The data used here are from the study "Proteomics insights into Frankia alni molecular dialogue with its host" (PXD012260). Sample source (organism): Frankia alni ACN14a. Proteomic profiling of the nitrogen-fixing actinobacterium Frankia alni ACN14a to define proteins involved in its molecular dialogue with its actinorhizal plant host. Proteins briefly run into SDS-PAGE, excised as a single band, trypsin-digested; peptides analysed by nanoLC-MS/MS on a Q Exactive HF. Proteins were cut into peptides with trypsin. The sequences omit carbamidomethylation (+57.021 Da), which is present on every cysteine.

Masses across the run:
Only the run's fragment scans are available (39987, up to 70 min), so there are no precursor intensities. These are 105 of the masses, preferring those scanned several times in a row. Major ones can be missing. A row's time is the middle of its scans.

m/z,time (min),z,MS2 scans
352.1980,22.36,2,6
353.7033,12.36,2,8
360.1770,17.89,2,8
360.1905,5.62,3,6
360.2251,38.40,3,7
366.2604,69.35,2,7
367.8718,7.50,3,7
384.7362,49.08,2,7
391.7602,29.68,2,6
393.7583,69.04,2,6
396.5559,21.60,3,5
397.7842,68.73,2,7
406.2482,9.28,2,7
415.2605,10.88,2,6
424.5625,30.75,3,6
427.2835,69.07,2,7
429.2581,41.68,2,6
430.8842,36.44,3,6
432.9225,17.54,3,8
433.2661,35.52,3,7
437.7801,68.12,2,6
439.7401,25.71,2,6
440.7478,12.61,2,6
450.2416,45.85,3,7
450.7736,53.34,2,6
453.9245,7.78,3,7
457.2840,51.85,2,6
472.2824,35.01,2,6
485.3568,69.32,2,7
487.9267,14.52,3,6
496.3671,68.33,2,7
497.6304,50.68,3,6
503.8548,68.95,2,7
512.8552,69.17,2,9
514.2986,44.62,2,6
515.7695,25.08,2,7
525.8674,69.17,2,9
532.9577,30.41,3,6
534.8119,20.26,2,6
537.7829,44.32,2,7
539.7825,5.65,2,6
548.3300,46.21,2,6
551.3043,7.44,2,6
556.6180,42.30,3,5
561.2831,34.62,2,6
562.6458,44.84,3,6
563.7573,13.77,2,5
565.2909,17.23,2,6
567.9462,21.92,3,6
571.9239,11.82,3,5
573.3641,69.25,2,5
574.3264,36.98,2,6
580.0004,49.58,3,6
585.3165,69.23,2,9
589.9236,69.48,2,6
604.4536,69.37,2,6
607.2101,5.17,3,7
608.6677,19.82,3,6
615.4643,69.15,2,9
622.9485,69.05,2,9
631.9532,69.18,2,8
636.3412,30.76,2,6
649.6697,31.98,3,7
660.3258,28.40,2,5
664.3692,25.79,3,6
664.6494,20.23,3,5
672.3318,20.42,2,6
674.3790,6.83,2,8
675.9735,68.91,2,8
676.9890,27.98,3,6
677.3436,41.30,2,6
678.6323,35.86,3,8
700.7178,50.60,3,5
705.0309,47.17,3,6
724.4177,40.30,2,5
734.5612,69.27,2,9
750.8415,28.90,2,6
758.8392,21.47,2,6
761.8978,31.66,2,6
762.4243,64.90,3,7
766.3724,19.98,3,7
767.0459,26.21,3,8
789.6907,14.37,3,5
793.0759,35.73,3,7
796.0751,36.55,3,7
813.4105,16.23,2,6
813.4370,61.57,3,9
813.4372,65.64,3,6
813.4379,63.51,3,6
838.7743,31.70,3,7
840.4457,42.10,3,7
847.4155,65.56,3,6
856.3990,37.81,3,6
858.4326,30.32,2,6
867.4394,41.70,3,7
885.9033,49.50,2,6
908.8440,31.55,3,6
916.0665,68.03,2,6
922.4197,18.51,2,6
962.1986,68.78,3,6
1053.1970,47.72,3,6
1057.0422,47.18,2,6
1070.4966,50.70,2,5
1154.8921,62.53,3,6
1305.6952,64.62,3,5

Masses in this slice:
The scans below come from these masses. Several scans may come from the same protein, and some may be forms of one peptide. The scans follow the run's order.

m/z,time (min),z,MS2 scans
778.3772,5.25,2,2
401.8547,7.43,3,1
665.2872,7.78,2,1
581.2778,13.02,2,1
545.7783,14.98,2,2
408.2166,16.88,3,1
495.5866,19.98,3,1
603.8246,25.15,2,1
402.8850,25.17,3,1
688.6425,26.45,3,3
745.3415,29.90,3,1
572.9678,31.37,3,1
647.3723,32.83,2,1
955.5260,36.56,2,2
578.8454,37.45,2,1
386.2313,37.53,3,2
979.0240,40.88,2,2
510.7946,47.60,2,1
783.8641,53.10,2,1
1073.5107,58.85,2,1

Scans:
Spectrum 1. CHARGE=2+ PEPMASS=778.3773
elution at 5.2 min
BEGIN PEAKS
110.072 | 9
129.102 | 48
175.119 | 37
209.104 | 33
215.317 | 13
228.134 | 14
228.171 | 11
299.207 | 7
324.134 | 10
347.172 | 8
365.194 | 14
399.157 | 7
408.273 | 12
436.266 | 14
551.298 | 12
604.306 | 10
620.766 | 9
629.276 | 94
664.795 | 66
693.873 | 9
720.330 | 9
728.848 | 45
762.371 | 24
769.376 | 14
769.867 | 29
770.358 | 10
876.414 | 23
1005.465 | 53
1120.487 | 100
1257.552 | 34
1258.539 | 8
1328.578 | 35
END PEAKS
Fragment ions:
175.119 → y1 +R
347.172 → y3 +GD
604.306 → y6 +TGV
762.371 → y8 +GT
876.414 → y9 +N
1005.465 → y10 +E
1120.487 → y11 +D
1257.552 → y12 +H
629.276 → y12++
1328.578 → y13 +A
664.795 → y13++
728.848 → y14++ +K
228.171 → b2 +VK
299.207 → b3 +A
436.266 → b4 +H
551.298 → b5 +D
620.766 → y12-NH3++
720.330 → y14-NH3++
408.273 → a4
769.376 → parent-H2O++
769.867 → parent-NH3++
209.104 → internal-AH
110.072 → imm(H)
Possible sequences:
#1 VKAHDENGTTGVGDR (0.99)
Source protein: Small ribosomal subunit protein uS17 (rpsQ, Q0RRR2)

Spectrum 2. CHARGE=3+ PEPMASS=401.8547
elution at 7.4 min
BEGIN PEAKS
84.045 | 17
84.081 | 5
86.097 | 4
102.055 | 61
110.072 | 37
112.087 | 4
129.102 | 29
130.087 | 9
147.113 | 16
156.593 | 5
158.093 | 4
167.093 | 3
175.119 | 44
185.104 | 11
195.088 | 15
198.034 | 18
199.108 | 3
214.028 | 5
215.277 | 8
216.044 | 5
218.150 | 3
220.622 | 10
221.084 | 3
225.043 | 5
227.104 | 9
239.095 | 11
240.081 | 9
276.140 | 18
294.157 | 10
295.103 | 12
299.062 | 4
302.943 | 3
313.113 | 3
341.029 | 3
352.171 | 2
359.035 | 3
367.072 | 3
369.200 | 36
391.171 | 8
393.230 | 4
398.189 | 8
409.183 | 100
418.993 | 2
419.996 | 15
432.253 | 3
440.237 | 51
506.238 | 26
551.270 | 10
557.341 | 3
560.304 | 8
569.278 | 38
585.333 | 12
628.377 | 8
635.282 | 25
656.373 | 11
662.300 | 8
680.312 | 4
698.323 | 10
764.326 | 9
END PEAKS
Fragment ions:
175.119 → y1 +R
156.593 → y2++ +H
369.200 → y3 +G
185.104 → y3++
440.237 → y4 +A
220.622 → y4++
569.278 → y5 +E
698.323 → y6 +E
398.189 → y7++ +P
195.088 → b2 +HG
294.157 → b3 +V
409.183 → b4 +D
506.238 → b5 +P
635.282 → b6 +E
764.326 → b7 +E
158.093 → y1-NH3
352.171 → y3-NH3
551.270 → y5-H2O
680.312 → y6-H2O
391.171 → b4-H2O
167.093 → a2
199.108 → internal-PE-CO
227.104 → internal-PE
84.045 → imm(E-H2O)
102.055 → imm(E)
110.072 → imm(H)
112.087 → imm(R-NH3)
Possible sequences:
#1 HGVDPEEAGHR (0.99)
Source protein: Clp-family ATP-binding protease (FRAAL4431, Q0RHF5)

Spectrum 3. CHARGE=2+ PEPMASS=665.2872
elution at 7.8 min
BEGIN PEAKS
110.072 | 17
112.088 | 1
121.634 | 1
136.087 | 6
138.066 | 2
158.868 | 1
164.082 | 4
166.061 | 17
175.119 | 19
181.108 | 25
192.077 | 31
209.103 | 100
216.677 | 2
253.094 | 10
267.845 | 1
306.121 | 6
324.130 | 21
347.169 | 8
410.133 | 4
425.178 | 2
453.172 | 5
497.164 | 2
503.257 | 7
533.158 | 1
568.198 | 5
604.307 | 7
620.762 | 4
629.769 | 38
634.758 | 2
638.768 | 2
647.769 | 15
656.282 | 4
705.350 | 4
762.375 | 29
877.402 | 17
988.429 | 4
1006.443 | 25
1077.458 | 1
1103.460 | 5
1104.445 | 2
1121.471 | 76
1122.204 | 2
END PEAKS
Compared with scan 1, this peptide measures about 226.18 Da lighter. Shared peaks include that scan's y1, y3, y6 and y8.
Fragment ions:
175.119 → y1 +R
347.169 → y3 +GD
503.257 → y5 +GV
604.307 → y6 +T
705.350 → y7 +T
762.375 → y8 +G
877.402 → y9 +N[+0.9840]
1006.443 → y10 +E
1121.471 → y11 +D
629.769 → y12++ +H
209.103 → b2 +AH
324.130 → b3 +D
453.172 → b4 +E
568.198 → b5 +N[+0.9840]
988.429 → y10-H2O
1103.460 → y11-H2O
1104.445 → y11-NH3
620.762 → y12-H2O++
306.121 → b3-H2O
181.108 → a2
425.178 → a4
656.282 → parent-H2O++
253.094 → internal-HD
497.164 → internal-HDEN[+0.9840]
110.072 → imm(H)
112.088 → imm(R-NH3)
Possible sequences:
#1 AHDEN[+0.9840]GTTGVGDR (0.99)
Source protein: Small ribosomal subunit protein uS17 (rpsQ, Q0RRR2)

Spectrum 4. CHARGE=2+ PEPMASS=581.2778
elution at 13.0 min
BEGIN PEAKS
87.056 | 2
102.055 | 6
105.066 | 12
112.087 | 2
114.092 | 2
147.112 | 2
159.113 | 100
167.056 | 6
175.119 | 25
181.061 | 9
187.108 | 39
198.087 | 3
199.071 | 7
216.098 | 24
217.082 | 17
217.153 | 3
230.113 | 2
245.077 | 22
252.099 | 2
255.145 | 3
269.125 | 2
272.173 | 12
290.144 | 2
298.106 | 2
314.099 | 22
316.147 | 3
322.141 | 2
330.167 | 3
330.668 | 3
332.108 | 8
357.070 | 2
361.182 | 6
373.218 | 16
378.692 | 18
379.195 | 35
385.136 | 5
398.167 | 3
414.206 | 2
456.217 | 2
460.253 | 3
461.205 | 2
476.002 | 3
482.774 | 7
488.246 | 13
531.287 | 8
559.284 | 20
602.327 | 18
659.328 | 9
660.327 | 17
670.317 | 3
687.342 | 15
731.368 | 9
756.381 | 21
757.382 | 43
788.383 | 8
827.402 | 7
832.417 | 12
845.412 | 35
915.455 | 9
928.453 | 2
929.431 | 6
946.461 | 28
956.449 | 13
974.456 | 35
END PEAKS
Fragment ions:
175.119 → y1 +R
290.144 → y2 +D
361.182 → y3 +A
460.253 → y4 +V
531.287 → y5 +A
602.327 → y6 +A
731.368 → y7 +E
832.417 → y8 +T
946.461 → y9 +N
216.098 → b2 +SQ
928.453 → y9-H2O
929.431 → y9-NH3
198.087 → b2-H2O
199.071 → b2-NH3
87.056 → imm(N)
102.055 → imm(E)
112.087 → imm(R-NH3)
Possible sequences:
#1 SQNTEAAVADR (0.99)
Source protein: Small ribosomal subunit protein uS17 (rpsQ, Q0RRR2)

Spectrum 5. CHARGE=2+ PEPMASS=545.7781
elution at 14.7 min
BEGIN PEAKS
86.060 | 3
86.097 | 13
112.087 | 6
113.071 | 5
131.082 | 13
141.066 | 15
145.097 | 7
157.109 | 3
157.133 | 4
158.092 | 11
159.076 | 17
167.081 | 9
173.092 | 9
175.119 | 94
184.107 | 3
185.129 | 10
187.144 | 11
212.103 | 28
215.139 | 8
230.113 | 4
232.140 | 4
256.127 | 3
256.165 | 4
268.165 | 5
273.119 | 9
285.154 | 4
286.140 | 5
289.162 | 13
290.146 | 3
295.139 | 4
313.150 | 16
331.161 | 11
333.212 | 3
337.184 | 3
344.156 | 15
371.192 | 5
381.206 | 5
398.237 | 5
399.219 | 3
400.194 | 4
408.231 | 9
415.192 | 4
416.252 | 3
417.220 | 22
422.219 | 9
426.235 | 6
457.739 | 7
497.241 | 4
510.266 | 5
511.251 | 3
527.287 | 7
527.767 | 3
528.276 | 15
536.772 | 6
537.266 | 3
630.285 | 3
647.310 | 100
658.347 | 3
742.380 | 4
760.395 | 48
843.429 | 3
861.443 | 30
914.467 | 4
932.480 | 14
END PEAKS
Fragment ions:
175.119 → y1 +R
232.140 → y2 +G
289.162 → y3 +G
417.220 → y4 +Q
647.310 → y6 +TE
760.395 → y7 +L
861.443 → y8 +T
932.480 → y9 +A
159.076 → b2 +GT
230.113 → b3 +A
331.161 → b4 +T
157.109 → y1-H2O
158.092 → y1-NH3
400.194 → y4-NH3
630.285 → y6-NH3
742.380 → y7-H2O
843.429 → y8-H2O
422.219 → y8-H2O++
914.467 → y9-H2O
457.739 → y9-H2O++
141.066 → b2-H2O
212.103 → b3-H2O
313.150 → b4-H2O
426.235 → b5-H2O
527.287 → b6-H2O
131.082 → a2
536.772 → parent-H2O++
537.266 → parent-NH3++
145.097 → internal-TA-CO
173.092 → internal-TA
187.144 → internal-TL-CO
215.139 → internal-TL
86.097 → imm(L/I)
112.087 → imm(R-NH3)
Possible sequences:
#1 GTATLTEQGGR (0.99)
Source protein: Pyridoxamine 5'-phosphate oxidase N-terminal domain-containing protein (FRAAL6522, Q0RBN9)

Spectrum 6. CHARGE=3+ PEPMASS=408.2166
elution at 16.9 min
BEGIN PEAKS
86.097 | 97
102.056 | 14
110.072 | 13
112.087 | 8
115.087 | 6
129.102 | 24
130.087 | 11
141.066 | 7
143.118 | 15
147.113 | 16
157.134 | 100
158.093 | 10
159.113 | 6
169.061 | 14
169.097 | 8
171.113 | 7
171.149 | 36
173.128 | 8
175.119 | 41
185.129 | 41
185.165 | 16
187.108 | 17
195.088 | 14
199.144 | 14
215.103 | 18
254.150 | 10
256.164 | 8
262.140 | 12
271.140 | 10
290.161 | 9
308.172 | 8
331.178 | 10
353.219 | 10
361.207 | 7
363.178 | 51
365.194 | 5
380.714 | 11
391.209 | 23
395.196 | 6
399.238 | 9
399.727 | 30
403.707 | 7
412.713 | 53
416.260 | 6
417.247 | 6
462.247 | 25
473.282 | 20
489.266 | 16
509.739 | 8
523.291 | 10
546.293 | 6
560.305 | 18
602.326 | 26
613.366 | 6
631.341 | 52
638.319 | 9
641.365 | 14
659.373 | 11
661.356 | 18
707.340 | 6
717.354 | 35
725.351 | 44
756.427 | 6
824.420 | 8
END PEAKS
Fragment ions:
147.113 → y1 +K
395.196 → y3 +M[+15.9949]T
523.291 → y4 +K
638.319 → y5 +D
725.351 → y6 +S
363.178 → y6++
824.420 → y7 +V
412.713 → y7++
462.247 → y8++ +V
129.102 → y1-H2O
130.087 → y1-NH3
661.356 → y6-CH4SO
707.340 → y6-H2O
331.178 → y6-CH4SO++
380.714 → y7-CH4SO++
403.707 → y7-H2O++
169.061 → b2-H2O
102.056 → a1
86.097 → imm(L/I)
Possible sequences:
#1 EGLVVSDKM[+15.9949]TK (0.99)
Source protein: Small ribosomal subunit protein uS17 (rpsQ, Q0RRR2)
Another precursor seems to contribute: VVGSGAGLR (2+, m/z 408.24): y1 175.119, b2 199.144, b3 256.164, y4 416.260, y5 473.282, b8 641.365

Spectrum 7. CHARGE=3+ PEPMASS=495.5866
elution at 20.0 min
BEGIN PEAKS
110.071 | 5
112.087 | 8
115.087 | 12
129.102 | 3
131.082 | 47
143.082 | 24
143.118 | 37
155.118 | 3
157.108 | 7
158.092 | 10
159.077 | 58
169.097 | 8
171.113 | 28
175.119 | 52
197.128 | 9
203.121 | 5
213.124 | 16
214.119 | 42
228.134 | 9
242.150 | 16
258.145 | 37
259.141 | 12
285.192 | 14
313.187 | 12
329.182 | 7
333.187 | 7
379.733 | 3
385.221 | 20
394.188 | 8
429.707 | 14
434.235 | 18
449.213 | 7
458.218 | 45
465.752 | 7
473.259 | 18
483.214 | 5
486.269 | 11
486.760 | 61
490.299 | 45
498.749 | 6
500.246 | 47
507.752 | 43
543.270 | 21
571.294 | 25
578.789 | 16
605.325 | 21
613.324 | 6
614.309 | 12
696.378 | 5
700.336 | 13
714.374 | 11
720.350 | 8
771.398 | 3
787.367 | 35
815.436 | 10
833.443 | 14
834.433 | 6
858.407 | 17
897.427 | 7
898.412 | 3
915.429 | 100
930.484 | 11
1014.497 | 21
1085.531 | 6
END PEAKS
Fragment ions:
175.119 → y1 +R
333.187 → y3 +SA
434.235 → y4 +T
571.294 → y5 +H
700.336 → y6 +E
787.367 → y7 +S
394.188 → y7++
858.407 → y8 +A
429.707 → y8++
915.429 → y9 +G
458.218 → y9++
1014.497 → y10 +V
507.752 → y10++
1085.531 → y11 +A
543.270 → y11++
578.789 → y12++ +A
614.309 → y13++ +A
159.077 → b2 +SA
258.145 → b3 +V
329.182 → b4 +A
157.108 → y1-H2O
158.092 → y1-NH3
449.213 → y9-H2O++
498.749 → y10-H2O++
131.082 → a2
115.087 → internal-AA-CO
143.082 → internal-AA
143.118 → internal-AV-CO
171.113 → internal-AV
214.119 → internal-AAA
228.134 → internal-AVG
242.150 → internal-AVA
313.187 → internal-AVAA
110.071 → imm(H)
112.087 → imm(R-NH3)
Possible sequences:
#1 SAVAAAVGASEHTSAR (0.99)
Source protein: Clp-family ATP-binding protease (FRAAL4431, Q0RHF5)

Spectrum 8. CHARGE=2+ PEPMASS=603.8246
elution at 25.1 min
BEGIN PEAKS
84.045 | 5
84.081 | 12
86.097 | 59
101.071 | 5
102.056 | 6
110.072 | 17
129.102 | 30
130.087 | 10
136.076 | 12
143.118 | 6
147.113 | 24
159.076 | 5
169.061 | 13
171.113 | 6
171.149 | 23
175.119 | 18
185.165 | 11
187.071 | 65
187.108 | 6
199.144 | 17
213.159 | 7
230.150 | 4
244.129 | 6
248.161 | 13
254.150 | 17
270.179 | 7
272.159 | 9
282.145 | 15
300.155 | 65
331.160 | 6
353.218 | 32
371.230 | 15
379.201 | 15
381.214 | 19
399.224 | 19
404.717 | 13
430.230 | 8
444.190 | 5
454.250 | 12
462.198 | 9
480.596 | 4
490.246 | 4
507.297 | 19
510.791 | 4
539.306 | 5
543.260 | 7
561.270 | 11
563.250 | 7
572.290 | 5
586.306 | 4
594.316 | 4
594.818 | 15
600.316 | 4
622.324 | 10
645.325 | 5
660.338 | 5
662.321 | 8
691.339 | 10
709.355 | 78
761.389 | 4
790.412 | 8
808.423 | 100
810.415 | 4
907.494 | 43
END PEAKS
Against scan 6, the neutral mass is about 15.99 Da lighter. Shared peaks include scan 6's y1. Shifted by that mass: scan 6's y3 to 379.201, y4 to 507.297, y5 to 622.324, y6 to 709.355, y7 to 808.423.
Fragment ions:
147.113 → y1 +K
248.161 → y2 +T
379.201 → y3 +M
507.297 → y4 +K
622.324 → y5 +D
709.355 → y6 +S
808.423 → y7 +V
404.717 → y7++
907.494 → y8 +V
454.250 → y8++
510.791 → y9++ +L
539.306 → y10++ +G
187.071 → b2 +EG
300.155 → b3 +L
399.224 → b4 +V
129.102 → y1-H2O
130.087 → y1-NH3
230.150 → y2-H2O
691.339 → y6-H2O
790.412 → y7-H2O
169.061 → b2-H2O
282.145 → b3-H2O
381.214 → b4-H2O
102.056 → a1
159.076 → a2
272.159 → a3
371.230 → a4
594.818 → parent-H2O++
143.118 → internal-GL-CO
171.113 → internal-GL
171.149 → internal-VV-CO
185.165 → internal-LV-CO
187.108 → internal-VS
199.144 → internal-VV
213.159 → internal-LV
244.129 → internal-DK
270.179 → internal-GLV
331.160 → internal-SDK
430.230 → internal-VSDK
462.198 → internal-SDKM
84.045 → imm(E-H2O)
84.081 → imm(K-NH3)
86.097 → imm(L/I)
Possible sequences:
#1 EGLVVSDKMTK (0.99)
Source protein: Small ribosomal subunit protein uS17 (rpsQ, Q0RRR2)

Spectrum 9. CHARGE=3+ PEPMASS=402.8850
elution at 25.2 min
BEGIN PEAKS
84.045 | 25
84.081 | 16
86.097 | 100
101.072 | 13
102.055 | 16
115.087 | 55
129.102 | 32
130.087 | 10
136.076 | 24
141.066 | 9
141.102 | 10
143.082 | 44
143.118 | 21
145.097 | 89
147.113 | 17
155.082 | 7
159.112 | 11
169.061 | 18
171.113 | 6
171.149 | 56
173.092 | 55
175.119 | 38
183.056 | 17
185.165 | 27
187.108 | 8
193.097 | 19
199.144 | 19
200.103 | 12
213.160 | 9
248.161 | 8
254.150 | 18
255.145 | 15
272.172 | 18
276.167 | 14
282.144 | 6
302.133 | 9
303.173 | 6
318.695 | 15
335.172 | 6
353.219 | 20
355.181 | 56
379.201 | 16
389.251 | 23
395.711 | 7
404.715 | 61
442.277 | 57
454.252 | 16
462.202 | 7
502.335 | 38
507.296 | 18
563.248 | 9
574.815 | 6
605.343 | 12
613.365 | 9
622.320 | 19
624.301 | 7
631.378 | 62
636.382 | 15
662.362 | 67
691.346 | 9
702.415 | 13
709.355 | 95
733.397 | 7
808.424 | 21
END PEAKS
The same neutral mass as scan 8, in a different charge state and at about the same time. Shared peaks include scan 8's y2, y3, y4, y5, y6, y7, y7++ and y8++.
Fragment ions:
147.113 → y1 +K
248.161 → y2 +T
379.201 → y3 +M
507.296 → y4 +K
254.150 → y4++
622.320 → y5 +D
709.355 → y6 +S
355.181 → y6++
808.424 → y7 +V
404.715 → y7++
454.252 → y8++ +V
129.102 → y1-H2O
130.087 → y1-NH3
691.346 → y6-H2O
395.711 → y7-H2O++
169.061 → b2-H2O
282.144 → b3-H2O
102.055 → a1
302.133 → internal-VSD
462.202 → internal-SDKM
84.045 → imm(E-H2O)
84.081 → imm(K-NH3)
86.097 → imm(L/I)
Possible sequences:
#1 EGLVVSDKMTK (0.99)
Source protein: Small ribosomal subunit protein uS17 (rpsQ, Q0RRR2)

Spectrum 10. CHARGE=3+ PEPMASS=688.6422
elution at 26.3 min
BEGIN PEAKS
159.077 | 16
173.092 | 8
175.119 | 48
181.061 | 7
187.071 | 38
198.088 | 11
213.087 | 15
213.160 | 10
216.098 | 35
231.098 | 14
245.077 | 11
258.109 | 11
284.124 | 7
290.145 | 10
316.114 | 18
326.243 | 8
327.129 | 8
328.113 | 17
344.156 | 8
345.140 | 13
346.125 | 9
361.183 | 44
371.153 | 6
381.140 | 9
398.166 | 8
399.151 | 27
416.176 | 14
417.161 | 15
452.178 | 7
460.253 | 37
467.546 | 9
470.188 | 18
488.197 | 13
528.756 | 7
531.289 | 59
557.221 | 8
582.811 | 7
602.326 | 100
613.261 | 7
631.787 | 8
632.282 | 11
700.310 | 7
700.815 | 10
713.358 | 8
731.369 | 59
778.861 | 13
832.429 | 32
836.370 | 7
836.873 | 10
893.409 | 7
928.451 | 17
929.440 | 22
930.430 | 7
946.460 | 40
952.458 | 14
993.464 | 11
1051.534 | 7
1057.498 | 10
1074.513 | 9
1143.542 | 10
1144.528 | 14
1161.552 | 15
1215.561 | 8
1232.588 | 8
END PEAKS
Compared with scan 4, the neutral mass is about 902.36 Da heavier. The peaks in common include that scan's y1, y2, y3, y4, y5, y6, y7 and y9.
Fragment ions:
175.119 → y1 +R
290.145 → y2 +D
361.183 → y3 +A
460.253 → y4 +V
531.289 → y5 +A
602.326 → y6 +A
731.369 → y7 +E
946.460 → y9 +NT
1074.513 → y10 +Q
1161.552 → y11 +S
1232.588 → y12 +A
187.071 → b2 +AD
316.114 → b3 +E
417.161 → b4 +T
488.197 → b5 +A
344.156 → y3-NH3
713.358 → y7-H2O
928.451 → y9-H2O
929.440 → y9-NH3
1057.498 → y10-NH3
528.756 → y10-H2O++
1143.542 → y11-H2O
1144.528 → y11-NH3
1215.561 → y12-NH3
930.430 → y18-H2O++
399.151 → b4-H2O
470.188 → b5-H2O
557.221 → b6-H2O
159.077 → a2
173.092 → internal-TA
198.088 → internal-SQ-H2O
213.087 → internal-ET-H2O
216.098 → internal-SQ
231.098 → internal-ET
245.077 → internal-DE
258.109 → internal-QE
327.129 → internal-SQE-H2O
328.113 → internal-DET-H2O
345.140 → internal-SQE
346.125 → internal-DET
416.176 → internal-ASQE
Possible sequences:
#1 ADETASQEASQNTEAAVADR (0.99)
Source protein: Small ribosomal subunit protein uS17 (rpsQ, Q0RRR2)

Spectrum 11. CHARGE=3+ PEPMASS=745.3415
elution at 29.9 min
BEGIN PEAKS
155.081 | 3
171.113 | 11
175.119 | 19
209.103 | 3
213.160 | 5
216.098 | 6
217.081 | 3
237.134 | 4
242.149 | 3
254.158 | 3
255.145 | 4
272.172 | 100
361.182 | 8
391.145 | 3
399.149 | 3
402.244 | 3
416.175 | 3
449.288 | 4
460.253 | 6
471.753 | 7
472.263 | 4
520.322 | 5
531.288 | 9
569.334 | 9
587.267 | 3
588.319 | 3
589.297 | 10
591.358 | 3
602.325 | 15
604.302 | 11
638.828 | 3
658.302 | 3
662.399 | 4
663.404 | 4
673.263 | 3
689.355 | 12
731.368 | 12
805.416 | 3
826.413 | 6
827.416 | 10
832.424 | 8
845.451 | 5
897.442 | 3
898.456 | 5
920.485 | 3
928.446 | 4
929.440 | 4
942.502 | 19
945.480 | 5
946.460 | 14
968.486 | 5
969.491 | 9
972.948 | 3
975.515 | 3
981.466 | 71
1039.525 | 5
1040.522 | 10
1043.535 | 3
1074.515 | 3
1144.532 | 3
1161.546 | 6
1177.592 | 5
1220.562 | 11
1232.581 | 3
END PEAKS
Relative to scan 10, this peptide measures about 170.10 Da heavier. Shared peaks include scan 10's y4, y5, y6, y7, y9, y10, y11 and y12. Shifted by that mass: scan 10's b4 to 587.267 (b6 here), b5 to 658.302 (b7 here).
Fragment ions:
175.119 → y1 +R
361.182 → y3 +AD
460.253 → y4 +V
531.288 → y5 +A
602.325 → y6 +A
731.368 → y7 +E
832.424 → y8 +T
946.460 → y9 +N
1074.515 → y10 +Q
1161.546 → y11 +S
1232.581 → y12 +A
171.113 → b2 +AV
242.149 → b3 +A
587.267 → b6 +DET
658.302 → b7 +A
928.446 → y9-H2O
929.440 → y9-NH3
1144.532 → y11-NH3
416.175 → internal-ASQE
Possible sequences:
#1 AVADETASQEASQNTEAAVADR (0.99)
Source protein: Small ribosomal subunit protein uS17 (rpsQ, Q0RRR2)
Another precursor seems to contribute: LVVHAAAPCPPEVK (2+, m/z 744.41): b2 213.160, b4 449.288, b5 520.322, b6 591.358, b7 662.399, y7 826.413, y9 968.486, y10 1039.525

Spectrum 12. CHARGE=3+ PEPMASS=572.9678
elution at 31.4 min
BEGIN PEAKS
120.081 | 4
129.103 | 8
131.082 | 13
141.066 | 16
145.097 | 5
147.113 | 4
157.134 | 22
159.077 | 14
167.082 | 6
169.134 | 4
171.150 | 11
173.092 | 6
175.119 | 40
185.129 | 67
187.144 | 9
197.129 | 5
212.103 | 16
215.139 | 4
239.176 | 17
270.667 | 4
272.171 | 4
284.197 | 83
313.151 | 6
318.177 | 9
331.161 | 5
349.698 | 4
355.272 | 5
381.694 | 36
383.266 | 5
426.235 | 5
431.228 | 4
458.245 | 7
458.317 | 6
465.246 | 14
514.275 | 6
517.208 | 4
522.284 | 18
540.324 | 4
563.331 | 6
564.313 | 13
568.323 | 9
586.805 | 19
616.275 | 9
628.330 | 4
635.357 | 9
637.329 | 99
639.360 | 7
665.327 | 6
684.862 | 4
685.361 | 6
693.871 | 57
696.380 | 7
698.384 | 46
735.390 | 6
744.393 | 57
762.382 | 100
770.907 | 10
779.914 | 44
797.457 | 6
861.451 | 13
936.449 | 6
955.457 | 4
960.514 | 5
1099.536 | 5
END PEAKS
Against scan 5, this peptide measures about 626.34 Da heavier. Recurring here: that scan's b2, b4 and y1.
Fragment ions:
175.119 → y1 +R
522.284 → y9++
586.805 → y10++ +E
637.329 → y11++ +T
693.871 → y12++ +L
744.393 → y13++ +T
779.914 → y14++ +A
159.077 → b2 +GT
331.161 → b4 +AT
628.330 → y5-NH3
684.862 → y12-H2O++
685.361 → y12-NH3++
735.390 → y13-H2O++
770.907 → y14-H2O++
141.066 → b2-H2O
212.103 → b3-H2O
313.151 → b4-H2O
426.235 → b5-H2O
131.082 → a2
145.097 → internal-TA-CO
173.092 → internal-TA
187.144 → internal-TL-CO
197.129 → internal-TL-H2O
215.139 → internal-TL
Possible sequences:
#1 GTATLTEQGGRELIDR (0.99)
Source protein: Pyridoxamine 5'-phosphate oxidase N-terminal domain-containing protein (FRAAL6522, Q0RBN9)

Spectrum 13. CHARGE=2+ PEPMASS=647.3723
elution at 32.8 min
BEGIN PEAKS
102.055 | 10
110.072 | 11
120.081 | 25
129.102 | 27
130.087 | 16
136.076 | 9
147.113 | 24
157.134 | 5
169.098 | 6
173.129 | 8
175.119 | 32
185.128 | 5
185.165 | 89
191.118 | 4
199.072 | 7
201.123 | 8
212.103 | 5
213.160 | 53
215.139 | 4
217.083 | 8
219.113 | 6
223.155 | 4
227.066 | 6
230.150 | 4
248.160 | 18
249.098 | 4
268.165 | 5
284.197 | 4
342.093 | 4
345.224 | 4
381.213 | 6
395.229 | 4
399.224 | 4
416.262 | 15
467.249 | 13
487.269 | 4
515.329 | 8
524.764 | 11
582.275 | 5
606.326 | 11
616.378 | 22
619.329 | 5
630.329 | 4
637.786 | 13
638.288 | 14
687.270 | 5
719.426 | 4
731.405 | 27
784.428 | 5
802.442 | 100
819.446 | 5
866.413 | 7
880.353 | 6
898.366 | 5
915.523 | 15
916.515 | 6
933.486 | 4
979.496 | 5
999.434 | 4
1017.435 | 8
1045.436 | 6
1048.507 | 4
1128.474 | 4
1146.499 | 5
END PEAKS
Fragment ions: no ion series assigned
Possible sequences: no peptide assigned

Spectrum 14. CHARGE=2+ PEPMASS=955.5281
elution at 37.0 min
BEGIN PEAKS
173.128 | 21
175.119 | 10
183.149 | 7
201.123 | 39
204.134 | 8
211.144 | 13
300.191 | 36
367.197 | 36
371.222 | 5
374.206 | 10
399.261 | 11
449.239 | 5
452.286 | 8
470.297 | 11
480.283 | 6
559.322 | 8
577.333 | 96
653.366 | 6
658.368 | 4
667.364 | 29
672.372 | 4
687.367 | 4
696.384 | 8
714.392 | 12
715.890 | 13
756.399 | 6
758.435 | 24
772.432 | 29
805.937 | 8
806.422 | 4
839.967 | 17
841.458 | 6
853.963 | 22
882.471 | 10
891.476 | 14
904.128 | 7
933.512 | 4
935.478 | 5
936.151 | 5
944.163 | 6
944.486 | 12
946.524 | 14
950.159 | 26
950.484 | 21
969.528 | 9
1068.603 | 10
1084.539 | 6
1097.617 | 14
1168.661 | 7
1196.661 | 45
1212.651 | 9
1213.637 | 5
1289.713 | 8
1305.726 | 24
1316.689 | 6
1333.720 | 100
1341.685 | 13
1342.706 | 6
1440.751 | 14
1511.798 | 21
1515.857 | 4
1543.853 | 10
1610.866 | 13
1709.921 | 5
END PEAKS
Fragment ions:
204.134 → y2 +GK
367.197 → y3 +Y
480.283 → y4 +L
577.333 → y5 +P
714.392 → y6 +H
1097.617 → y9 +RVQ
1212.651 → y10 +D
1341.685 → y11 +E
1440.751 → y12 +V
1511.798 → y13 +A
756.399 → y13++
1610.866 → y14 +V
805.937 → y14++
1709.921 → y15 +V
201.123 → b2 +TV
300.191 → b3 +V
399.261 → b4 +V
470.297 → b5 +A
969.528 → b9
1068.603 → b10 +V
1196.661 → b11 +Q
1333.720 → b12 +H
667.364 → b12++
715.890 → b13++ +P
1543.853 → b14 +L
772.432 → b14++
853.963 → b15++ +Y
882.471 → b16++ +G
452.286 → b5-H2O
1316.689 → b12-NH3
173.128 → a2
1168.661 → a11
1305.726 → a12
1515.857 → a14
946.524 → parent-H2O++
183.149 → internal-PL-CO
211.144 → internal-PL
374.206 → internal-PLY
Possible sequences:
#1 TVVVAVEDRVQHPLYGK (0.99)
Source protein: Small ribosomal subunit protein uS17 (rpsQ, Q0RRR2)

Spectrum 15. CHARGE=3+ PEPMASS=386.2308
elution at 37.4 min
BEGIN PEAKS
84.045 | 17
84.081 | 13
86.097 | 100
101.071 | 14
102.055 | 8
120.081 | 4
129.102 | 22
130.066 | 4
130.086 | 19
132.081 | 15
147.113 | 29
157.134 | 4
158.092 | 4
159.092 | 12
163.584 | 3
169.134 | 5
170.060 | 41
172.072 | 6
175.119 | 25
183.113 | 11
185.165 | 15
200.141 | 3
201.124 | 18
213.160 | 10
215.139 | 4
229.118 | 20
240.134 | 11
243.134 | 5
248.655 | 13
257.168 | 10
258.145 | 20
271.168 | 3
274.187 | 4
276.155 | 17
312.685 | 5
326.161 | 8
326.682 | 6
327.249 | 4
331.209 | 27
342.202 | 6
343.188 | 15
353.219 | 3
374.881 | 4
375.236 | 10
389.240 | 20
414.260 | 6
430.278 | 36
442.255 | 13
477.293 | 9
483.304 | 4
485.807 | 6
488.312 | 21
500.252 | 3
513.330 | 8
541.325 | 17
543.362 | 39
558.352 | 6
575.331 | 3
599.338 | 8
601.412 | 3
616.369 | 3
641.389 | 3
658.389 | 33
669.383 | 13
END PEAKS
Fragment ions:
147.113 → y1 +K
276.155 → y2 +E
389.240 → y3 +L
488.312 → y4 +V
616.369 → y5 +Q
485.807 → y8++ +RVV
343.188 → b2 +WR
442.255 → b3 +V
541.325 → b4 +V
271.168 → b4++
669.383 → b5 +Q
129.102 → y1-H2O
130.086 → y1-NH3
258.145 → y2-H2O
130.066 → y2-NH3++
599.338 → y5-NH3
477.293 → y8-NH3++
326.161 → b2-NH3
163.584 → b2-NH3++
326.682 → b5-NH3++
414.260 → a3
513.330 → a4
641.389 → a5
185.165 → internal-VL-CO
213.160 → internal-VL
215.139 → internal-LE-CO
243.134 → internal-LE
342.202 → internal-VLE
483.304 → internal-RVVQ
84.045 → imm(E-H2O)
84.081 → imm(K-NH3)
86.097 → imm(L/I)
101.071 → imm(Q)
102.055 → imm(E)
159.092 → imm(W)
Possible sequences:
#1 WRVVQVLEK (0.90)
Source protein: Small ribosomal subunit protein uS17 (rpsQ, Q0RRR2)

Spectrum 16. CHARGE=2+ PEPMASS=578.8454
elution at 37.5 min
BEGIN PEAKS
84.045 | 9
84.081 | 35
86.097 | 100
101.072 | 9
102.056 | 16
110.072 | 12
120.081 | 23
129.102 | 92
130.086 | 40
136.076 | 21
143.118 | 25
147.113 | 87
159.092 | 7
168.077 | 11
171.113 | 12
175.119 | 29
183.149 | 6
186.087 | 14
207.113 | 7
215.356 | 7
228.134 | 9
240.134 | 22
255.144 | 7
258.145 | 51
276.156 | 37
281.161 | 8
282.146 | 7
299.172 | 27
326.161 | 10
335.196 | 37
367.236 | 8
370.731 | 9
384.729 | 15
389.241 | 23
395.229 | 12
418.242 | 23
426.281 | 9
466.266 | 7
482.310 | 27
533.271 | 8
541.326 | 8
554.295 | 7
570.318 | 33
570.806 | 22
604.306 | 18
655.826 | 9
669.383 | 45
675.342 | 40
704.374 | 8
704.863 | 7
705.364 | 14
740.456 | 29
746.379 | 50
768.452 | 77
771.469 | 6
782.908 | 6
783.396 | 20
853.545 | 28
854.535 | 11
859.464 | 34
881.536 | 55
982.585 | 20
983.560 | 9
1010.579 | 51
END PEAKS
Same neutral mass as scan 15, at another charge and at about the same time. Shared peaks include that scan's b4, b5, y1, y2 and y3.
Fragment ions:
147.113 → y1 +K
276.156 → y2 +E
389.241 → y3 +L
541.326 → b4
669.383 → b5 +Q
335.196 → b5++
768.452 → b6 +V
384.729 → b6++
881.536 → b7 +L
1010.579 → b8 +E
129.102 → y1-H2O
130.086 → y1-NH3
258.145 → y2-H2O
326.161 → b2-NH3
740.456 → a6
853.545 → a7
982.585 → a8
228.134 → internal-VQ
84.045 → imm(E-H2O)
84.081 → imm(K-NH3)
86.097 → imm(L/I)
101.072 → imm(Q)
102.056 → imm(E)
159.092 → imm(W)
Possible sequences:
#1 WRVVQVLEK (0.99)
Source protein: Small ribosomal subunit protein uS17 (rpsQ, Q0RRR2)
Another precursor seems to contribute: QGLLAAADAATR (2+, m/z 579.32): y1 175.119, b2 186.087, b3 299.172, y4 418.242, y5 533.271, y6 604.306, y7 675.342, y8 746.379, y9 859.464

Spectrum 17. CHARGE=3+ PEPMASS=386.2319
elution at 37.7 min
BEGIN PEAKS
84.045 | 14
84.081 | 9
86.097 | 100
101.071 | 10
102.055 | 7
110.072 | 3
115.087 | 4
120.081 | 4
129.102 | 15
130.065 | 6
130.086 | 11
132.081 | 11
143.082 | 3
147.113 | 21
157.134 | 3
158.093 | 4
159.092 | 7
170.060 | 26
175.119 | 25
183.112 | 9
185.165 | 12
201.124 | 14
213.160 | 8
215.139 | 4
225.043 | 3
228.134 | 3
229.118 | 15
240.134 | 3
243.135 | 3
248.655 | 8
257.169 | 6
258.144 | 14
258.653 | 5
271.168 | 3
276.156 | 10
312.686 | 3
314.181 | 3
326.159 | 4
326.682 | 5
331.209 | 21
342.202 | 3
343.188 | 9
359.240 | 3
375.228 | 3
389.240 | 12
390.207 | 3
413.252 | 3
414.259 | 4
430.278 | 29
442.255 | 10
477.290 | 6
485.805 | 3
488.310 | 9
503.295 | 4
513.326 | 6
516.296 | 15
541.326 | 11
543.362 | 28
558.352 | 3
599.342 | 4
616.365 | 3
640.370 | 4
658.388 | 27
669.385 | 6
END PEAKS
The same neutral mass as scan 16, at another charge and at about the same time. Shared peaks include scan 16's b4, b5, y1, y2 and y3.
Fragment ions:
147.113 → y1 +K
276.156 → y2 +E
389.240 → y3 +L
488.310 → y4 +V
616.365 → y5 +Q
485.805 → y8++ +RVV
343.188 → b2 +WR
442.255 → b3 +V
541.326 → b4 +V
271.168 → b4++
669.385 → b5 +Q
129.102 → y1-H2O
130.086 → y1-NH3
258.144 → y2-H2O
599.342 → y5-NH3
477.290 → y8-NH3++
326.159 → b2-NH3
326.682 → b5-NH3++
414.259 → a3
513.326 → a4
342.202 → internal-VLE
84.045 → imm(E-H2O)
84.081 → imm(K-NH3)
86.097 → imm(L/I)
101.071 → imm(Q)
102.055 → imm(E)
159.092 → imm(W)
Possible sequences:
#1 WRVVQVLEK (0.99)
Source protein: Small ribosomal subunit protein uS17 (rpsQ, Q0RRR2)

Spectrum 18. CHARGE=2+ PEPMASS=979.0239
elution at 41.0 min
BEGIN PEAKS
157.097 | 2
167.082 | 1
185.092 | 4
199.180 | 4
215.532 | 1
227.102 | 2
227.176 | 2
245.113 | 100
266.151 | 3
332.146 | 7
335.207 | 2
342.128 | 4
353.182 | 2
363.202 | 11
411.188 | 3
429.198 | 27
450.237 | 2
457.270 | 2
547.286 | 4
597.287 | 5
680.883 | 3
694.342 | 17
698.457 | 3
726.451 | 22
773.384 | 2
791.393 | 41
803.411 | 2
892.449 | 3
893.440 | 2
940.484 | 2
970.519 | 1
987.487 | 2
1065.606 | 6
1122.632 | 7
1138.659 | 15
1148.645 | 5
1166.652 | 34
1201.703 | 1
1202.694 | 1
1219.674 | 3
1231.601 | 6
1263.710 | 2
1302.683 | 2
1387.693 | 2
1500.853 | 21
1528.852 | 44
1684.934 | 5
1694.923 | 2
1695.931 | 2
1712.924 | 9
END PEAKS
Fragment ions:
245.113 → y2 +PE
332.146 → y3 +S
429.198 → y4 +P
597.287 → y6 +PA
694.342 → y7 +P
791.393 → y8 +P
892.449 → y9 +T
1231.601 → y13
1387.693 → y14 +R
227.176 → b2 +LI
457.270 → b4 +TE
726.451 → b6 +LR
1065.606 → b10
1166.652 → b11 +T
1263.710 → b12 +P
680.883 → b13++ +P
1528.852 → b15 +PA
1712.924 → b17 +PS
227.102 → y2-H2O
411.188 → y4-H2O
773.384 → y8-H2O
1148.645 → b11-H2O
1694.923 → b17-H2O
199.180 → a2
698.457 → a6
1138.659 → a11
1500.853 → a15
1684.934 → a17
970.519 → parent-NH3++
157.097 → internal-PS-CO
167.082 → internal-PS-H2O
185.092 → internal-PS
266.151 → internal-PPA
353.182 → internal-PAPS
363.202 → internal-PPPA
450.237 → internal-PPAPS
547.286 → internal-PPPAPS
1695.931 → b17-H2O isotope
Possible sequences:
#1 LITELRPGGQTPPPAPSPE (0.99)
Source protein: Clp-family ATP-binding protease (FRAAL4431, Q0RHF5)

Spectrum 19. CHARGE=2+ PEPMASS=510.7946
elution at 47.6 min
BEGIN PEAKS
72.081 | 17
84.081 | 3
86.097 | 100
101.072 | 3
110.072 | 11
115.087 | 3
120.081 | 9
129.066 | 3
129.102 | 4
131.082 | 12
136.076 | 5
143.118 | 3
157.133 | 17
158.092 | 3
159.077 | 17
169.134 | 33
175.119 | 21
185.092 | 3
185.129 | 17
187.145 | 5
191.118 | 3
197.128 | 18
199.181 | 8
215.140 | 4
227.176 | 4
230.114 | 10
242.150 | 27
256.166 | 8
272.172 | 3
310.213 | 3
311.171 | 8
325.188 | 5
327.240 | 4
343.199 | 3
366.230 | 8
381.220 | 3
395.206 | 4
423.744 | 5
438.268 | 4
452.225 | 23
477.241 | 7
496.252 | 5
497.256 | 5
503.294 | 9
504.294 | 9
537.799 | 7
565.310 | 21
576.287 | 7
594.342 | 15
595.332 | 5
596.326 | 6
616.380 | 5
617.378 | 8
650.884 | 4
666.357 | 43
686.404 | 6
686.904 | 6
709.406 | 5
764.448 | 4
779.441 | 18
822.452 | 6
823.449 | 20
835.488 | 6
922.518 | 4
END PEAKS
Fragment ions:
175.119 → y1 +R
395.206 → y3 +GY
452.225 → y4 +G
565.310 → y5 +L
666.357 → y6 +T
779.441 → y7 +L
129.066 → b2 +AG
242.150 → b3 +L
158.092 → y1-NH3
381.220 → y7-H2O++
438.268 → b5-H2O
101.072 → a2
187.145 → internal-LT-CO
197.128 → internal-LT-H2O
199.181 → internal-LL-CO
215.140 → internal-LT
227.176 → internal-LL
86.097 → imm(L/I)
136.076 → imm(Y)
Possible sequences:
#1 AGLLTLGGYR (0.99)
Source protein: Phytoene dehydrogenase (Phytoene desaturase) (crtD, Q0RNS7)

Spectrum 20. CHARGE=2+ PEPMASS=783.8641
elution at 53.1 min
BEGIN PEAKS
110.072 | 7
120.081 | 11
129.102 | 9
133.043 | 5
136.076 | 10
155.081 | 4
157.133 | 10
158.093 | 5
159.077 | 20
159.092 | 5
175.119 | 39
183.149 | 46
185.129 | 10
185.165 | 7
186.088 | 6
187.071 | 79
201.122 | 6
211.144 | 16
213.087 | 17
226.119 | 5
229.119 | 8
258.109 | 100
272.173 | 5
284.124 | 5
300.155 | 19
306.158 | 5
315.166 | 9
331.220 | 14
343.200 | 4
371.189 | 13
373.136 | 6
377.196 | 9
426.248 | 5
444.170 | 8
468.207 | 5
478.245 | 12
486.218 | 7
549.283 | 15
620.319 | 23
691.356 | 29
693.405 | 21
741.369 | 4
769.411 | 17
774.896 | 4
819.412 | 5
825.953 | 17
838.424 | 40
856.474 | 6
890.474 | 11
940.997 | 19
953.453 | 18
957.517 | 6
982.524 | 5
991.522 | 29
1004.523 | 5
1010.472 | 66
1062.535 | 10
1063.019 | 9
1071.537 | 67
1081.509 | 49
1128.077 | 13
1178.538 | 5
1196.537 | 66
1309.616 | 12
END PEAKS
Fragment ions:
175.119 → y1 +R
306.158 → y2 +M
377.196 → y3 +A
478.245 → y4 +T
549.283 → y5 +A
620.319 → y6 +A
691.356 → y7 +A
838.424 → y8 +F
953.453 → y9 +D
1010.472 → y10 +G
1081.509 → y11 +A
1196.537 → y12 +D
1309.616 → y13 +L
187.071 → b2 +DA
258.109 → b3 +A
371.189 → b4 +L
486.218 → b5 +D
158.093 → y1-NH3
468.207 → b5-H2O
159.077 → a2
343.200 → a4
157.133 → internal-AL-CO
185.129 → internal-AL
201.122 → internal-LD-CO
229.119 → internal-LD
300.155 → internal-ALD
315.166 → internal-AAAT
120.081 → imm(F)
Possible sequences:
#1 DAALDAGDFAAATAMR (0.99)
Source protein: Clp-family ATP-binding protease (FRAAL4431, Q0RHF5)

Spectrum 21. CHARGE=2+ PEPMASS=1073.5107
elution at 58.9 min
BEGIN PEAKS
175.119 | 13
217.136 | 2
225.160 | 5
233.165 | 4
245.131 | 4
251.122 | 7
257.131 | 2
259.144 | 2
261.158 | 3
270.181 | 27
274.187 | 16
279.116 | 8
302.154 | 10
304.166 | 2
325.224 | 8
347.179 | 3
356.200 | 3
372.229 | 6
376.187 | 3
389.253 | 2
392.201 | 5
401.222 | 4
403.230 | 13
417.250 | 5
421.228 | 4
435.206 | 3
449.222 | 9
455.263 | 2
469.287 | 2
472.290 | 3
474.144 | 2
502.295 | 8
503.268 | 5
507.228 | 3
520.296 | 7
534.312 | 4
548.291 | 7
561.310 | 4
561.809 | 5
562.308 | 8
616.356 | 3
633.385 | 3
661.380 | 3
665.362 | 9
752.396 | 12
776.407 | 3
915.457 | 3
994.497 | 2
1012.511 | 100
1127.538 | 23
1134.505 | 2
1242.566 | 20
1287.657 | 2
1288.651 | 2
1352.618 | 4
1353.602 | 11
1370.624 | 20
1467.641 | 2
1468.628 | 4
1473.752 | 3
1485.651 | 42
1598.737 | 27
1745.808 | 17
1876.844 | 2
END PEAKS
Fragment ions:
175.119 → y1 +R
274.187 → y2 +V
403.230 → y3 +E
502.295 → y4 +V
665.362 → y5 +Y
752.396 → y6 +S
915.457 → y7 +Y
1012.511 → y8 +P
1127.538 → y9 +D
1242.566 → y10 +D
1370.624 → y11 +Q
1485.651 → y12 +D
1598.737 → y13 +L
1745.808 → y14 +F
1876.844 → y15 +M
270.181 → b3 +VGL
401.222 → b4 +M
548.291 → b5 +F
661.380 → b6 +L
776.407 → b7 +D
1134.505 → b10 +QDD
994.497 → y8-H2O
1352.618 → y11-H2O
1353.602 → y11-NH3
1467.641 → y12-H2O
1468.628 → y12-NH3
520.296 → a5
633.385 → a6
217.136 → internal-LM-CO
233.165 → internal-FL-CO
245.131 → internal-LM
251.122 → internal-MF-CO
261.158 → internal-FL
279.116 → internal-MF
302.154 → internal-GLM
376.187 → internal-FLD
392.201 → internal-LMF
449.222 → internal-GLMF
474.144 → internal-DQDD
507.228 → internal-MFLD
Possible sequences:
#1 VGLMFLDQDDPYSYVEVR (0.99)
Source protein: Pyridoxamine 5'-phosphate oxidase N-terminal domain-containing protein (FRAAL6522, Q0RBN9)

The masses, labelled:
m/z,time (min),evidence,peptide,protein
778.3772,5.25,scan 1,VKAHDENGTTGVGDR,rpsQ
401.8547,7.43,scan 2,HGVDPEEAGHR,Clp-family ATP-binding protease (Q0RHF5)
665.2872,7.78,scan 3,AHDEN[+0.9840]GTTGVGDR,rpsQ
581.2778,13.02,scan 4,SQNTEAAVADR,rpsQ
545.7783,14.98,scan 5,GTATLTEQGGR,Pyridoxamine 5'-phosphate oxidase N-terminal domain-containing protein (Q0RBN9)
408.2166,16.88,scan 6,EGLVVSDKM[+15.9949]TK,rpsQ
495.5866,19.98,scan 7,SAVAAAVGASEHTSAR,Clp-family ATP-binding protease (Q0RHF5)
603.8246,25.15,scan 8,EGLVVSDKMTK,rpsQ
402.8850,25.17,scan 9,EGLVVSDKMTK,rpsQ
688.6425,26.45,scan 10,ADETASQEASQNTEAAVADR,rpsQ
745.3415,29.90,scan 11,AVADETASQEASQNTEAAVADR,rpsQ
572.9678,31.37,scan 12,GTATLTEQGGRELIDR,Pyridoxamine 5'-phosphate oxidase N-terminal domain-containing protein (Q0RBN9)
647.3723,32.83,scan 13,unknown,-
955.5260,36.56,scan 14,TVVVAVEDRVQHPLYGK,rpsQ
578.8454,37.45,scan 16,WRVVQVLEK,rpsQ
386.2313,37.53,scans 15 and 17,WRVVQVLEK,rpsQ
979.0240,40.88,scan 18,LITELRPGGQTPPPAPSPE,Clp-family ATP-binding protease (Q0RHF5)
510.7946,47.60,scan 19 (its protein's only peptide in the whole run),AGLLTLGGYR,crtD (rests on one peptide)
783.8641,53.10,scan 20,DAALDAGDFAAATAMR,Clp-family ATP-binding protease (Q0RHF5)
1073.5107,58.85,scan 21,VGLMFLDQDDPYSYVEVR,Pyridoxamine 5'-phosphate oxidase N-terminal domain-containing protein (Q0RBN9)

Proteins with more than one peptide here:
- Scans 1, 3, 4, 6, 8, 9, 10, 11, 14, 15, 16 and 17: 8 peptides of Small ribosomal subunit protein uS17 (rpsQ, Q0RRR2). These scans cover residues 3-24, 31-58, 66-80 and 95-103 of its 105 residues.
- Scans 2, 7, 18 and 20: 4 peptides of Clp-family ATP-binding protease (FRAAL4431, Q0RHF5). These scans cover residues 32-47, 98-108, 155-170 and 183-201 of its 201 residues.
- Scans 5, 12 and 21: 3 peptides of Pyridoxamine 5'-phosphate oxidase N-terminal domain-containing protein (FRAAL6522, Q0RBN9). These scans cover residues 56-89 of its 122 residues.